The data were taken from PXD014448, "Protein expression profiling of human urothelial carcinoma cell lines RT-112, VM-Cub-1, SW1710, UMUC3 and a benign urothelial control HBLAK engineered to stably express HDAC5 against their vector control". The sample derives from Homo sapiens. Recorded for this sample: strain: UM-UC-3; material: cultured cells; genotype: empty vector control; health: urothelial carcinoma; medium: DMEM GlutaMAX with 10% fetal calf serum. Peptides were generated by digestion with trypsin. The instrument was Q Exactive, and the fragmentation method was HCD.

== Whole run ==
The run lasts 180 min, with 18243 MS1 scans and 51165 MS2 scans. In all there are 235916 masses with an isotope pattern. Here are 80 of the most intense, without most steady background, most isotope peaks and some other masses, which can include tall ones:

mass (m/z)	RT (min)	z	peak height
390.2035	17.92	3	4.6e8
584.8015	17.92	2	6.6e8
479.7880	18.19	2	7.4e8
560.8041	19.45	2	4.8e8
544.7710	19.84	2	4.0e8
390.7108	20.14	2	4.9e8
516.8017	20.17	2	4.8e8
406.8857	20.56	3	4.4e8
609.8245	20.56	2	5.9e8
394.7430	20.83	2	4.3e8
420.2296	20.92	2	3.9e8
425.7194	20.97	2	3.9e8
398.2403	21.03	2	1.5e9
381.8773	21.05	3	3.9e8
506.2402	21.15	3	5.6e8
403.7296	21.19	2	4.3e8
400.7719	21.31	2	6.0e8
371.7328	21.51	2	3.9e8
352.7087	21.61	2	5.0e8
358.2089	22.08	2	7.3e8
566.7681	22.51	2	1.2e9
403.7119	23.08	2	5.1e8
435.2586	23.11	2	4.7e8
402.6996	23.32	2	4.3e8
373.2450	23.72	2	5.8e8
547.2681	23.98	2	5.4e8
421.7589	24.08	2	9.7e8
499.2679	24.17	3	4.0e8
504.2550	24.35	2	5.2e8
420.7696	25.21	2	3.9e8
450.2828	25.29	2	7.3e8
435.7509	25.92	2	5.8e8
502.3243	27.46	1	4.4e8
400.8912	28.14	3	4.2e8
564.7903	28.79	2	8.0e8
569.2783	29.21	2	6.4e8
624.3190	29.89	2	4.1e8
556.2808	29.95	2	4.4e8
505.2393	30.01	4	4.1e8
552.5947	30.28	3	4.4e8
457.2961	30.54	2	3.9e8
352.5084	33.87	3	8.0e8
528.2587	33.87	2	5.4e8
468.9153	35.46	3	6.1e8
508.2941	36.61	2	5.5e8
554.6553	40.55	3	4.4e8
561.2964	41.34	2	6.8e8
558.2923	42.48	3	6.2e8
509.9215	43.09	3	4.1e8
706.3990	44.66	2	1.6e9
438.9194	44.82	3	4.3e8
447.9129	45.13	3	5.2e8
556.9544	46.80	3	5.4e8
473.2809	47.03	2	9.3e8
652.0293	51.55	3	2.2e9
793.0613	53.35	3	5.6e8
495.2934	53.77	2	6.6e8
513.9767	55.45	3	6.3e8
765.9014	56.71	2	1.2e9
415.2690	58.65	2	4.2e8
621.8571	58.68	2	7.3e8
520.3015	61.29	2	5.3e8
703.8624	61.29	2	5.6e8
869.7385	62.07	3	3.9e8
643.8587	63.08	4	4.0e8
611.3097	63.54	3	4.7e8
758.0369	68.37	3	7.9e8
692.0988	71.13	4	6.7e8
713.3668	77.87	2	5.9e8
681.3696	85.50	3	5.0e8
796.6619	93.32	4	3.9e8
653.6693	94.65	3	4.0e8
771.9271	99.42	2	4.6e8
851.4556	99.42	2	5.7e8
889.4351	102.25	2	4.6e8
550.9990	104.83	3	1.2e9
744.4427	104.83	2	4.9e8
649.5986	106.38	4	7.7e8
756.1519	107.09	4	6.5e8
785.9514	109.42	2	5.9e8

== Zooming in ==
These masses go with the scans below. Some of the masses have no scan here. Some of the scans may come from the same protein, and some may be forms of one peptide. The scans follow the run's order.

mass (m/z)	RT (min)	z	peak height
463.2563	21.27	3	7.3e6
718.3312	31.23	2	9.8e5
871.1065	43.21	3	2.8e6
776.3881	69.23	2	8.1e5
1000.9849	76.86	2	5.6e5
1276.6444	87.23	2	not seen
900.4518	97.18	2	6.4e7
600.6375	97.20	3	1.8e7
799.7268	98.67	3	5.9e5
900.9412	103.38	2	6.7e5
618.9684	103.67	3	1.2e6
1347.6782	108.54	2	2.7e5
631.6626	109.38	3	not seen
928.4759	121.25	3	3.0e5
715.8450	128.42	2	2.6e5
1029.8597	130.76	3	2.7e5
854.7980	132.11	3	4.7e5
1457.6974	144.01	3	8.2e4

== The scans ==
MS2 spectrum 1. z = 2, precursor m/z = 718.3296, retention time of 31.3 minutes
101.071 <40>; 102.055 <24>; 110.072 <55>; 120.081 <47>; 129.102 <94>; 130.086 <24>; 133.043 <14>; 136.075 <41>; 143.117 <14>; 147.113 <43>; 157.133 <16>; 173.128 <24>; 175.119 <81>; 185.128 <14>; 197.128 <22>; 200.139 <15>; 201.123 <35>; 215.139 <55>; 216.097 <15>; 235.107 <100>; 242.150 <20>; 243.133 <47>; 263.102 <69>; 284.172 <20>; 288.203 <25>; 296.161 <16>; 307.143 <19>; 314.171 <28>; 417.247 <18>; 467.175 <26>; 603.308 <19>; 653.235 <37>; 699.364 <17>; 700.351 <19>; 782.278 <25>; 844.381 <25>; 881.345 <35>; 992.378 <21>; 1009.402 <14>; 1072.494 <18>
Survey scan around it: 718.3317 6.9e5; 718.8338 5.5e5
Fragment annotation:
101.071  Imm-Q
102.055  a(1)
129.102  y(1)-H2O
130.086  y(1)-NH3
133.043  Imm-C(cam)
147.113  y(1)
215.139  a(2)
243.133  b(2)
296.161  b(3)-H2O
307.143  y(2)
314.171  b(3)
467.175  y(3)
653.235  y(5)
782.278  y(6)
881.345  y(7)
992.378  y(8)-NH3
1009.402  y(8)
Sequences that fit:
#1 ELALQVEGEC[Carbamidomethyl]C[Carbamidomethyl]K | very high
Protein: Probable ATP-dependent RNA helicase DDX43 (DDX43, Q9NXZ2)

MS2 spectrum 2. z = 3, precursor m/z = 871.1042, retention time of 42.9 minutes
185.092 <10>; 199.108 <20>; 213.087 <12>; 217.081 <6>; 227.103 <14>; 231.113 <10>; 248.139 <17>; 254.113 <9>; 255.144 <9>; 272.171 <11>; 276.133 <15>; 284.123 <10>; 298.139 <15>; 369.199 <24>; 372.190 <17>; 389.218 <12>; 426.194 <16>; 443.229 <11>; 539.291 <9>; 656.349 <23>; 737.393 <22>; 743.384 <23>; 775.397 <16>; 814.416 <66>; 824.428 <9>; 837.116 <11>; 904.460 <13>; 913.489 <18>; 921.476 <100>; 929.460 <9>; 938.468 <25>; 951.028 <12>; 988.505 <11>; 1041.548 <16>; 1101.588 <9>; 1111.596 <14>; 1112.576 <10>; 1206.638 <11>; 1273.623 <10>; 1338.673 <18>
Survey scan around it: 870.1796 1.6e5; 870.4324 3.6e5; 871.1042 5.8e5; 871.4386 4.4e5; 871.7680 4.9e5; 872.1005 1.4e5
Fragment annotation:
185.092  b(4)-NH3 2+
255.144  y(2)-NH3
272.171  y(2)
298.139  b(3)-NH3
372.190  y(9) 2+
426.194  int PEAQ
656.349  y(8)
743.384  y(9)
814.416  y(10)
913.489  y(11)
1041.548  y(12)
1112.576  y(13)
1273.623  b(13)
1338.673  y(15)
Sequences that fit:
#1 GKEAEGSLTEASLPEAQVASGAGAGAPR | high
Protein: EH domain-binding protein 1-like protein 1 (EHBP1L1, Q8N3D4)

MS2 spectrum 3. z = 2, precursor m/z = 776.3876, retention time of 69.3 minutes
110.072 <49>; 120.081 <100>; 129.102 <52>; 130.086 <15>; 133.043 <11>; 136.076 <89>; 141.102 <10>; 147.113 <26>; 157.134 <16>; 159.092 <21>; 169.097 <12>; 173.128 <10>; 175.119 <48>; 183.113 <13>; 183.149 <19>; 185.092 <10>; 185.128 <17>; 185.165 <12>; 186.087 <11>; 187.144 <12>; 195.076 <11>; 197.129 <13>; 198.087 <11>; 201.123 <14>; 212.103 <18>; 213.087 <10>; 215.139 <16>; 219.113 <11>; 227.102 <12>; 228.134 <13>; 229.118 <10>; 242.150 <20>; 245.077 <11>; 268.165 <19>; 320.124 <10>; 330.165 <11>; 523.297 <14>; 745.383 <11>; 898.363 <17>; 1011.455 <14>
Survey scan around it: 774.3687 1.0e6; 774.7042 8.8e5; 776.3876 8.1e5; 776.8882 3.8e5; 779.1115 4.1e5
Fragment annotation: no assignments
Sequences that fit: unknown

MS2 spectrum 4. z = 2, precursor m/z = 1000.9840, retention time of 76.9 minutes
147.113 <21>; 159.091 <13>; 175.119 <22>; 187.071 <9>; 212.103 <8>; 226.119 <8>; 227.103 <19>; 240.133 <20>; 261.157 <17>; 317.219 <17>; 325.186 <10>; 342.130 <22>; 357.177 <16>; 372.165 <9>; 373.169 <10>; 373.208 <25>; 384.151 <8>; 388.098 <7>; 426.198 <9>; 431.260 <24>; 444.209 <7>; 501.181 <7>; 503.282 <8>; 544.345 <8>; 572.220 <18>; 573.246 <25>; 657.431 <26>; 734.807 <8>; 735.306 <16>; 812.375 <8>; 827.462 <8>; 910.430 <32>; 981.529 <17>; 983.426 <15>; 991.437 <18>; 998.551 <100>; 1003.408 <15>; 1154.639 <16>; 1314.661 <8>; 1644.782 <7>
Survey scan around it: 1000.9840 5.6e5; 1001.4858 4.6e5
Fragment annotation:
147.113  y(1)
227.103  int PE
317.219  y(3)
342.130  int PED
357.177  b(3)
426.198  b(4)-H2O
431.260  y(4)
444.209  b(4)
544.345  y(5)
573.246  b(5)
657.431  y(6)
981.529  y(9)-NH3
998.551  y(9)
1003.408  b(9)
1154.639  y(11)
1314.661  y(12)
1644.782  y(15)
Sequences that fit:
#1 [Acetyl]-GEKSENC[Carbamidomethyl]GVPEDLLNGLK | very high
Protein: Tetratricopeptide repeat protein 1 (TTC1, Q99614)

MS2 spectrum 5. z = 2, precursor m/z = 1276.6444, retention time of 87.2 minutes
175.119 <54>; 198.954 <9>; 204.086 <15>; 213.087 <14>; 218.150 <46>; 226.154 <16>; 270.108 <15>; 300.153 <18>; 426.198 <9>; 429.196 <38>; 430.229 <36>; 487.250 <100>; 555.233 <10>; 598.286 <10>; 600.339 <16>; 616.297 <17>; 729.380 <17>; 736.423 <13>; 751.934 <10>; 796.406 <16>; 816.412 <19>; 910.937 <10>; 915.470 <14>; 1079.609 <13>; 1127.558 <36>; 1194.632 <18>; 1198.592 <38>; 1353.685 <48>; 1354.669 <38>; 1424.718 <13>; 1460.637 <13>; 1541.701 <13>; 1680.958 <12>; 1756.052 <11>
Fragment annotation:
213.087  int PD
218.150  y(2)
226.154  int PK
270.108  int GPD
300.153  b(3)
429.196  b(4)
430.229  y(4)
487.250  y(5)
598.286  y(6)-H2O
616.297  y(6)
729.380  y(7)
816.412  y(8)
915.470  y(9)
1127.558  y(11)
1198.592  y(12)
1353.685  b(13)
1424.718  b(14)
Sequences that fit:
#1 ADIEISGPKVDIDAPDVSIEGPDAK at M+1 | high
Protein: Neuroblast differentiation-associated protein AHNAK (AHNAK, Q09666)

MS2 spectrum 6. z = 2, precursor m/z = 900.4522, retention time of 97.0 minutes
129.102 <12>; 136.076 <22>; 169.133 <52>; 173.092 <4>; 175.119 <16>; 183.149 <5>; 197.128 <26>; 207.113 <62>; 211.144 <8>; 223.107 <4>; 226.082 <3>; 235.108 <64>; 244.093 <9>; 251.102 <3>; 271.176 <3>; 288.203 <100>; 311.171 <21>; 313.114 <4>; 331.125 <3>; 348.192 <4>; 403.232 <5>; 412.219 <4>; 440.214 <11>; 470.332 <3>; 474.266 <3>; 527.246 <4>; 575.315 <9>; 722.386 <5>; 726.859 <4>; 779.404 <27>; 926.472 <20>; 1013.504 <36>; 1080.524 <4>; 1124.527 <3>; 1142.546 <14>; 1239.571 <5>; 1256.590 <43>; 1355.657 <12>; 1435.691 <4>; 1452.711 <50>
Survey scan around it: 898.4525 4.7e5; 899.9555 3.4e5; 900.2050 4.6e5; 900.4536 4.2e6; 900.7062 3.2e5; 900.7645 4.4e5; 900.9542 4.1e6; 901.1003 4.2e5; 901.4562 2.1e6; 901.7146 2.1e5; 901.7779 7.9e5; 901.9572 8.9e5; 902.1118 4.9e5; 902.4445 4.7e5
Fragment annotation:
136.076  Imm-Y
169.133  int PV-CO
173.092  int TA
175.119  y(1)
183.149  int LP-CO
197.128  int PV
207.113  a(2)
211.144  int LP
226.082  int NE-H2O
235.108  b(2)
244.093  int NE
271.176  y(2)-NH3
288.203  y(2)
311.171  int PVN
313.114  int NES-H2O
331.125  int NES
348.192  b(3)
403.232  y(3)
440.214  int PVNE
474.266  y(4)
527.246  int PVNES
575.315  y(5)
722.386  y(6)
726.859  y(13) 2+
779.404  y(7)
926.472  y(8)
1013.504  y(9)
1124.527  y(10)-H2O
1142.546  y(10)
1239.571  y(11)-NH3
1256.590  y(11)
1355.657  y(12)
1435.691  y(13)-NH3
1452.711  y(13)
Sequences that fit:
#1 AYLPVNESFGFTADLR | very high
Protein: Elongation factor 2 (EEF2, P13639)

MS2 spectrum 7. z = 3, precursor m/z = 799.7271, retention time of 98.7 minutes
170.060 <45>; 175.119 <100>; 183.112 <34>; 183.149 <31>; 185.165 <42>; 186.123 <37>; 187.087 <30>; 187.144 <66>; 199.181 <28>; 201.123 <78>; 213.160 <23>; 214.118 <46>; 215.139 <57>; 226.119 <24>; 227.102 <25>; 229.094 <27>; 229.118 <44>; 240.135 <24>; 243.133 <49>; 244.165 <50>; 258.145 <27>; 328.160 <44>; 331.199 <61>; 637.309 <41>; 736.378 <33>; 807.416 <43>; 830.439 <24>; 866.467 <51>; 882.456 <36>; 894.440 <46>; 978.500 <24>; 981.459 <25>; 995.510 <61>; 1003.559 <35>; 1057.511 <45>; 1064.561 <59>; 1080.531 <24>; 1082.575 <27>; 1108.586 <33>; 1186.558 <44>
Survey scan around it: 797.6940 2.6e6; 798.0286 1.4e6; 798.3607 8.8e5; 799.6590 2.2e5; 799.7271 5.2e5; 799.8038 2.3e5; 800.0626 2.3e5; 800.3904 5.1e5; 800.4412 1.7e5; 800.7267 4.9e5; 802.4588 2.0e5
Fragment annotation:
175.119  y(1)
201.123  a(2)
229.118  b(2)
240.135  int SAV-H2O
258.145  int SAV
637.309  y(4)
736.378  y(5)
807.416  y(6)
894.440  y(7)
981.459  b(9)-H2O
1057.511  y(8)
1080.531  b(10)-H2O
1186.558  y(9)
Sequences that fit:
#1 EVEGKTPEEVIEYSAVFWER | high
Protein: SWI/SNF-related matrix-associated actin-dependent regulator of chromatin subfamily A member 5 (SMARCA5, O60264)

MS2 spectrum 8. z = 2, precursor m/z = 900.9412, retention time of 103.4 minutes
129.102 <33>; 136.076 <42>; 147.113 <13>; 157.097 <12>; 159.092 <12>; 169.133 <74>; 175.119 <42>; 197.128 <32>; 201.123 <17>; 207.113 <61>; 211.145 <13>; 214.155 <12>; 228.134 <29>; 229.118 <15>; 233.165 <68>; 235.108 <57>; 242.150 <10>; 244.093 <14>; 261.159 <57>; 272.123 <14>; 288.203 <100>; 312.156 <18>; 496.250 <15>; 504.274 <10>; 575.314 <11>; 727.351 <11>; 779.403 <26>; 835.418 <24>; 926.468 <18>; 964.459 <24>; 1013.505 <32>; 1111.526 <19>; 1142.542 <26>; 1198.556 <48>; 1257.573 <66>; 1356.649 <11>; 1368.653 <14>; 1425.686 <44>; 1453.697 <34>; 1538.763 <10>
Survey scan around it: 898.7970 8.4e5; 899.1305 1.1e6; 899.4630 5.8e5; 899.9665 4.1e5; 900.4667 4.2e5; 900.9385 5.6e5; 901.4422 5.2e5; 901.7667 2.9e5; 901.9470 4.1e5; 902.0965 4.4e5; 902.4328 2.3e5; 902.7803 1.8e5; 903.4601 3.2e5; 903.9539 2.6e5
Against scan 6, the neutral mass is about 0.98 Da heavier. The peaks in common include that scan's b(2), y(1), y(2), y(5), y(7), y(8), y(9) and y(10). Shifted by that mass, divided by the ion's charge: that scan's y(11) to 1257.573, y(12) to 1356.649, y(13) to 1453.697, y(13) 2+ to 727.351.
Fragment annotation:
136.076  Imm-Y
169.133  int PV-CO
175.119  y(1)
197.128  int PV
201.123  int DL-CO
207.113  a(2)
211.145  int LP
229.118  int DL
235.108  b(2)
288.203  y(2)
312.156  int PVN[Deamidated]
575.314  y(5)
727.351  y(13) 2+
779.403  y(7)
926.468  y(8)
1013.505  y(9)
1142.542  y(10)
1257.573  y(11)
1356.649  y(12)
1453.697  y(13)
Sequences that fit:
#1 AYLPVN[Deamidated]ESFGFTADLR | very high
Protein: Elongation factor 2 (EEF2, P13639)

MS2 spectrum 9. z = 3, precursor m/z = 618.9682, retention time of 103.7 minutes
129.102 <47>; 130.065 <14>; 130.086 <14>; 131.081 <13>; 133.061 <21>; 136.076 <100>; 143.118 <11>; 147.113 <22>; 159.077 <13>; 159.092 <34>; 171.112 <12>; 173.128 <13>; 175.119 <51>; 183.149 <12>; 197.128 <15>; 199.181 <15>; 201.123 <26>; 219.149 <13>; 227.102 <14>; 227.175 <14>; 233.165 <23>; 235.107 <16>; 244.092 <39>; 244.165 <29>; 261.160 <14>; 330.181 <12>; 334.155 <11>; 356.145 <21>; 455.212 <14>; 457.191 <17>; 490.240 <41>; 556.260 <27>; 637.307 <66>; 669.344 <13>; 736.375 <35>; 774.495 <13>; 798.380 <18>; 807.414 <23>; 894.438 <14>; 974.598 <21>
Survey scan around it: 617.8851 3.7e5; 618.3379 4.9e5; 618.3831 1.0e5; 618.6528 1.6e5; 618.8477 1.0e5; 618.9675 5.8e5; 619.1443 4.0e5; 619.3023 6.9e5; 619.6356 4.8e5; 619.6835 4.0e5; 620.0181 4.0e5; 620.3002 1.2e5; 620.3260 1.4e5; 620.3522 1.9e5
Compared with scan 7, this peptide measures about 542.28 Da lighter. Shared peaks include that scan's y(1), y(4), y(5), y(6) and y(7).
Fragment annotation:
131.081  int SA-CO
136.076  Imm-Y
159.077  int SA
159.092  Imm-W
171.112  a(2)
175.119  y(1)
227.102  int PE
334.155  int FW
356.145  int PEE
455.212  int PEEV
457.191  b(4)
490.240  y(3)
556.260  b(5)
637.307  y(4)
669.344  b(6)
736.375  y(5)
798.380  b(7)
807.414  y(6)
894.438  y(7)
Sequences that fit:
#1 TPEEVIEYSAVFWER | very high
Protein: SWI/SNF-related matrix-associated actin-dependent regulator of chromatin subfamily A member 5 (SMARCA5, O60264)

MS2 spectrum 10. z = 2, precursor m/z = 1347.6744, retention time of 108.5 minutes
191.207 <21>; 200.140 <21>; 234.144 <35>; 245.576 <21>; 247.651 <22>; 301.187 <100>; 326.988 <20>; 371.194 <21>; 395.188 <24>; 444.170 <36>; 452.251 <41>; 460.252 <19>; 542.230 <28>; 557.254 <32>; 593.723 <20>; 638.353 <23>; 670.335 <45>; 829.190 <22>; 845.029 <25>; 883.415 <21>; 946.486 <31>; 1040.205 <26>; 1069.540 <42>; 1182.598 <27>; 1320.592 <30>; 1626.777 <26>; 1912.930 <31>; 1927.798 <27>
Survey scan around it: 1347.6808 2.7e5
Fragment annotation:
234.144  y(2)
371.194  int QEL
444.170  b(4)
452.251  y(4)
557.254  b(5)
638.353  y(6)
670.335  b(6)
946.486  b(8)
1069.540  y(10)
1182.598  y(11)
Sequences that fit:
#1 ADQELLLYSHDNIIC[Carbamidomethyl]GITSVAFSK | high
Protein: Guanine nucleotide-binding protein subunit beta-4 (GNB4, Q9HAV0)

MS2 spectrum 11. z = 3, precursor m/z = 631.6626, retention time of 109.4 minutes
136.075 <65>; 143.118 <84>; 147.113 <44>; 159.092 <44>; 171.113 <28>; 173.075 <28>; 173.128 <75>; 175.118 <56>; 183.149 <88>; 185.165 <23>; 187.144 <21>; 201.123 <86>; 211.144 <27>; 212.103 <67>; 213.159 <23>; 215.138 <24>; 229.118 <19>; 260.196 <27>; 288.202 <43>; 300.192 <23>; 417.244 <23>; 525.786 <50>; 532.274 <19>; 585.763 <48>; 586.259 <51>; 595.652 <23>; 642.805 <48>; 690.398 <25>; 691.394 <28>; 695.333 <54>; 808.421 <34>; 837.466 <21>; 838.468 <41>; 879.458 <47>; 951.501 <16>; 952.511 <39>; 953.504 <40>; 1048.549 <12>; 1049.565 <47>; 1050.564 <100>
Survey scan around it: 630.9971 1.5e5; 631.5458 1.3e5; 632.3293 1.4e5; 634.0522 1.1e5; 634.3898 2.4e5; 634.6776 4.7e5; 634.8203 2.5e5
Fragment annotation:
136.075  Imm-Y
159.092  Imm-W
173.128  a(2)
175.118  y(1)
201.123  b(2)
288.202  y(2)
300.192  b(3)
417.244  y(3)
532.274  y(4)
695.333  y(5)
808.421  y(6)
879.458  y(7)
Sequences that fit:
#1 SLVLTGQWEALYDEIR | very high
Protein: Deoxyribose-phosphate aldolase (DERA, Q9Y315)

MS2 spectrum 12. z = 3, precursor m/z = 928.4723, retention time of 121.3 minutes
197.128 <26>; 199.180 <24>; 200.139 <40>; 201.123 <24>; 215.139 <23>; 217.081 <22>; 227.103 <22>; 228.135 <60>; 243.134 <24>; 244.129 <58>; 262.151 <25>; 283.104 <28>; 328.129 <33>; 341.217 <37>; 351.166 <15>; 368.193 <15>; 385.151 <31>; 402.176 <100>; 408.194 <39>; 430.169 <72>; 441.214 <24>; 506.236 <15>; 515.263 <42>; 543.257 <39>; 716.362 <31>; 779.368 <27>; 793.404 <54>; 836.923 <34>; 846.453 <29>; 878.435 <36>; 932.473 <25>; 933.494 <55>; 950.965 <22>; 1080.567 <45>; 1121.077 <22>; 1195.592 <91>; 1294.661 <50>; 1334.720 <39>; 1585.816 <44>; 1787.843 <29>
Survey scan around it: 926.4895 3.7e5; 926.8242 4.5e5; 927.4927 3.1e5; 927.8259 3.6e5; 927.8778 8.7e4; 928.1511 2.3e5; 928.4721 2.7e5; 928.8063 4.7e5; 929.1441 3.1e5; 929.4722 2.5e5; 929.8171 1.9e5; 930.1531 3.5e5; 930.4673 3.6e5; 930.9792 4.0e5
Fragment annotation:
200.139  int IN-CO
201.123  int VT
217.081  int SE
228.135  int IN
244.129  int TAA
283.104  b(4)
341.217  int LIN
402.176  a(5)
430.169  b(5)
506.236  int PGHVD
515.263  a(6)
543.257  b(6)
716.362  y(13) 2+
793.404  y(15) 2+
836.923  y(16) 2+
846.453  y(8)
933.494  y(9)
950.965  y(18) 2+
1080.567  y(10)
1121.077  y(21) 2+
1195.592  y(11)
1294.661  y(12)
1585.816  y(15)
1787.843  y(17)
Sequences that fit:
#1 D[Dehydrated]GAGFLINLIDSPGHVDFSSEVTAALR | high
Protein: Elongation factor 2 (EEF2, P13639)

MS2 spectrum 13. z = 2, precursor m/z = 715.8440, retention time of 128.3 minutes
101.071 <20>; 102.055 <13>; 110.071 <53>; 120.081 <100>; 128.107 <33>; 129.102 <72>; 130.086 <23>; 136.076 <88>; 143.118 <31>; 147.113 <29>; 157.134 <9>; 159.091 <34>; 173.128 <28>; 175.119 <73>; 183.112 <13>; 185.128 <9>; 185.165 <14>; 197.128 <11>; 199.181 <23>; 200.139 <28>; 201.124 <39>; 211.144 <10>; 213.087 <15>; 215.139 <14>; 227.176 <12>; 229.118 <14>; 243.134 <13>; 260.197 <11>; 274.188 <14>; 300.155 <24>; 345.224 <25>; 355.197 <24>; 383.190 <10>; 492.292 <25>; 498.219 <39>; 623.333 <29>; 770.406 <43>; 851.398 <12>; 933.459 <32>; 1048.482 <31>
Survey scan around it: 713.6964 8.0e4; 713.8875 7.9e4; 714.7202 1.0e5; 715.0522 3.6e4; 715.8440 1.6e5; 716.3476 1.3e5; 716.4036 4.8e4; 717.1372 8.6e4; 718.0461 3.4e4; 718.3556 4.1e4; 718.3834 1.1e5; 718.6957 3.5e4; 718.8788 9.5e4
Fragment annotation:
101.071  Imm-Q
120.081  Imm-F
136.076  Imm-Y
157.134  int AL-CO
175.119  y(1)
185.128  int AL
201.124  int LD-CO
229.118  int LD
274.188  y(2)
300.155  int ALD
345.224  y(3)
355.197  a(4)
383.190  b(4)
492.292  y(4)
498.219  b(5)
623.333  y(5)
770.406  y(6)
933.459  y(7)
1048.482  y(8)
Sequences that fit:
#1 [Gln->pyro-Glu]-QSALDYFMFAVR | very high
Protein: Opioid growth factor receptor (OGFR, Q9NZT2)

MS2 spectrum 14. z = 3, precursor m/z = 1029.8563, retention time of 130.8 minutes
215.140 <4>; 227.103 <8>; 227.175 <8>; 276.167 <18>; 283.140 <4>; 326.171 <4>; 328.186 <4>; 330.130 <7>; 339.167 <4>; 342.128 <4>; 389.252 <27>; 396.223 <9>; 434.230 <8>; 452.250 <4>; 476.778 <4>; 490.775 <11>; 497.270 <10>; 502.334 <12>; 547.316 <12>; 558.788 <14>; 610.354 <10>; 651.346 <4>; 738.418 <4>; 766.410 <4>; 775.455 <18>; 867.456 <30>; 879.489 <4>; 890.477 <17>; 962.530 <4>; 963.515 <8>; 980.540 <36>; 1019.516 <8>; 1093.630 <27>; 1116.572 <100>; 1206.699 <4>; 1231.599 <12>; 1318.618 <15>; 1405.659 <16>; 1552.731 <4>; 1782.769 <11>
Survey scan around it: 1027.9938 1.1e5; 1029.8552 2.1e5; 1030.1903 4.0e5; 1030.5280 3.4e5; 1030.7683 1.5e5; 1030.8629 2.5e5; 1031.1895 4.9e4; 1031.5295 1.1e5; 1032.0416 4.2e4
Fragment annotation:
215.140  int LT
227.103  int PE
227.175  int LI
276.167  y(2)
283.140  int PAN
328.186  int LVD
330.130  int VDD
342.128  int DPE
389.252  y(3)
396.223  int PANL
497.270  b(5)
502.334  y(4)
558.788  y(9) 2+
610.354  b(6)
738.418  b(7)
775.455  y(6)
867.456  b(8)
890.477  y(7)
962.530  b(9)-H2O
963.515  b(9)-NH3
980.540  b(9)
1019.516  y(8)
1093.630  b(10)
1116.572  y(9)
1206.699  b(11)
1231.599  y(10)
1318.618  y(11)
1405.659  y(12)
1552.731  y(13)
1782.769  y(15)
Sequences that fit:
#1 TPANLIQEIILVDDFSSDPEDC[Carbamidomethyl]LLLTR | very high
Protein: Polypeptide N-acetylgalactosaminyltransferase 16 (GALNT16, Q8N428)

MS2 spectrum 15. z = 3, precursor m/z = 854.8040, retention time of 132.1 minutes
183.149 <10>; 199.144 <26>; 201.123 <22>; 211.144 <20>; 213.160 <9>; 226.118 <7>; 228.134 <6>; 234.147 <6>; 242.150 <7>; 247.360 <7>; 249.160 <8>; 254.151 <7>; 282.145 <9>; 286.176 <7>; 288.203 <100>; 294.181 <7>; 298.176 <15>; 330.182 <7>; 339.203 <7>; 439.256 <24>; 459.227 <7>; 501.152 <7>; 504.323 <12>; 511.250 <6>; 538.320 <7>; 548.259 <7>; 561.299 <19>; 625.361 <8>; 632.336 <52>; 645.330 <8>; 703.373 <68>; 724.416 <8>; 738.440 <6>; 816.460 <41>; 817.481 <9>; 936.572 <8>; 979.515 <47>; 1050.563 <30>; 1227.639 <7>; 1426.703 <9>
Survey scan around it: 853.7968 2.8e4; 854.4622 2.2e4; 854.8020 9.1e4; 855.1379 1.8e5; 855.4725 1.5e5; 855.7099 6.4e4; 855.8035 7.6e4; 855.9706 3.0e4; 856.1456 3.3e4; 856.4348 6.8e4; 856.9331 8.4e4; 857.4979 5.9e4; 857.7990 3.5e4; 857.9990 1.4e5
Fragment annotation:
183.149  int PI-CO
199.144  b(2)
201.123  int IS
211.144  int PI
213.160  int VI
286.176  b(3)
288.203  y(2)
298.176  int SPI
439.256  int PIID
538.320  int PIIDV
561.299  y(5)
632.336  y(6)
703.373  y(7)
724.416  b(7)
816.460  y(8)
936.572  b(9)
979.515  y(9)
1050.563  y(10)
1426.703  y(13)
Sequences that fit:
#1 VVSPIIDVISLDNFAYLAASADLR | very high
Protein: Polypeptide N-acetylgalactosaminyltransferase 16 (GALNT16, Q8N428)

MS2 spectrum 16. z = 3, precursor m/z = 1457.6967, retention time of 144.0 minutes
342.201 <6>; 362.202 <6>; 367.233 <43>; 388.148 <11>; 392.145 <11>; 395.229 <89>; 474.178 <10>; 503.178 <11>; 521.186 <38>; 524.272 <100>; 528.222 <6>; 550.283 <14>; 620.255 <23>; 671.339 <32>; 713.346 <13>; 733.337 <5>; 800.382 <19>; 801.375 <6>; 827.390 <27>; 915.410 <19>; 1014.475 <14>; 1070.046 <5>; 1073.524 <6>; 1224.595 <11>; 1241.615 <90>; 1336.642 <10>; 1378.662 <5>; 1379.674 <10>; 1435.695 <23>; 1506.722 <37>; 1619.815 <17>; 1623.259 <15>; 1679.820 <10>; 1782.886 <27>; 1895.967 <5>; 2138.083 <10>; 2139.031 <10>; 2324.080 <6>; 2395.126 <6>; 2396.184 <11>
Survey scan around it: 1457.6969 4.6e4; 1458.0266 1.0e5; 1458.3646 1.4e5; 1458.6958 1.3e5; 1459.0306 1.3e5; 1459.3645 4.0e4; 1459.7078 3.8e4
Fragment annotation:
342.201  int LVE
362.202  y(3)
367.233  a(4)
392.145  int FED
395.229  b(4)
521.186  int EFED
524.272  b(5)
550.283  y(5)
671.339  b(6)
713.346  y(6)
800.382  b(7)
827.390  y(7)
915.410  b(8)
1014.475  b(9)
1073.524  y(9)
1224.595  y(11)-NH3
1241.615  y(11)
1336.642  y(24) 2+
1378.662  y(12)
1435.695  y(13)
1506.722  y(14)
1619.815  y(15)
1782.886  y(16)
1895.967  y(17)
2138.083  y(19)
Sequences that fit:
#1 [Gln->pyro-Glu]-QALVEFEDVLGAC[Carbamidomethyl]NAVNYAADNQIYIAGHPAFVNYSTSQK | very high
Protein: Heterogeneous nuclear ribonucleoprotein L (HNRNPL, P14866)

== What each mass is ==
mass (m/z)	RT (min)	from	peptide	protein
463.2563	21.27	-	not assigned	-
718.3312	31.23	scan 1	ELALQVEGEC[Carbamidomethyl]C[Carbamidomethyl]K	DDX43
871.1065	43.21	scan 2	GKEAEGSLTEASLPEAQVASGAGAGAPR	EHBP1L1
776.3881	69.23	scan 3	not assigned	-
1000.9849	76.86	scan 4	[Acetyl]-GEKSENC[Carbamidomethyl]GVPEDLLNGLK	TTC1
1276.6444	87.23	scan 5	ADIEISGPKVDIDAPDVSIEGPDAK at M+1	AHNAK
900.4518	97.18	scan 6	AYLPVNESFGFTADLR	EEF2
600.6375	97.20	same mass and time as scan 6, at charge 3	AYLPVNESFGFTADLR	EEF2
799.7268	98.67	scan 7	EVEGKTPEEVIEYSAVFWER	SMARCA5
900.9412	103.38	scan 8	AYLPVN[Deamidated]ESFGFTADLR	EEF2
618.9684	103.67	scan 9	TPEEVIEYSAVFWER	SMARCA5
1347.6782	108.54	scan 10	ADQELLLYSHDNIIC[Carbamidomethyl]GITSVAFSK	GNB4
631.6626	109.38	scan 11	SLVLTGQWEALYDEIR	DERA
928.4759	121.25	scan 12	D[Dehydrated]GAGFLINLIDSPGHVDFSSEVTAALR	EEF2
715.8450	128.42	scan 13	[Gln->pyro-Glu]-QSALDYFMFAVR	OGFR
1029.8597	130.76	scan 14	TPANLIQEIILVDDFSSDPEDC[Carbamidomethyl]LLLTR	GALNT16
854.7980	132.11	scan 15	VVSPIIDVISLDNFAYLAASADLR	GALNT16
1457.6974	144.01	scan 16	[Gln->pyro-Glu]-QALVEFEDVLGAC[Carbamidomethyl]NAVNYAADNQIYIAGHPAFVNYSTSQK	HNRNPL

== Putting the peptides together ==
- Scans 6, 8 and 12: 2 peptides of Elongation factor 2 (EEF2, P13639). These scans cover residues 94-120 and 786-801 of its 858 residues.
- Scans 7 and 9: 2 peptides of SWI/SNF-related matrix-associated actin-dependent regulator of chromatin subfamily A member 5 (SMARCA5, O60264). These scans cover residues 871-890 of its 1052 residues.
- Scans 14 and 15: 2 peptides of Polypeptide N-acetylgalactosaminyltransferase 16 (GALNT16, Q8N428). These scans cover residues 150-176 and 235-258 of its 558 residues.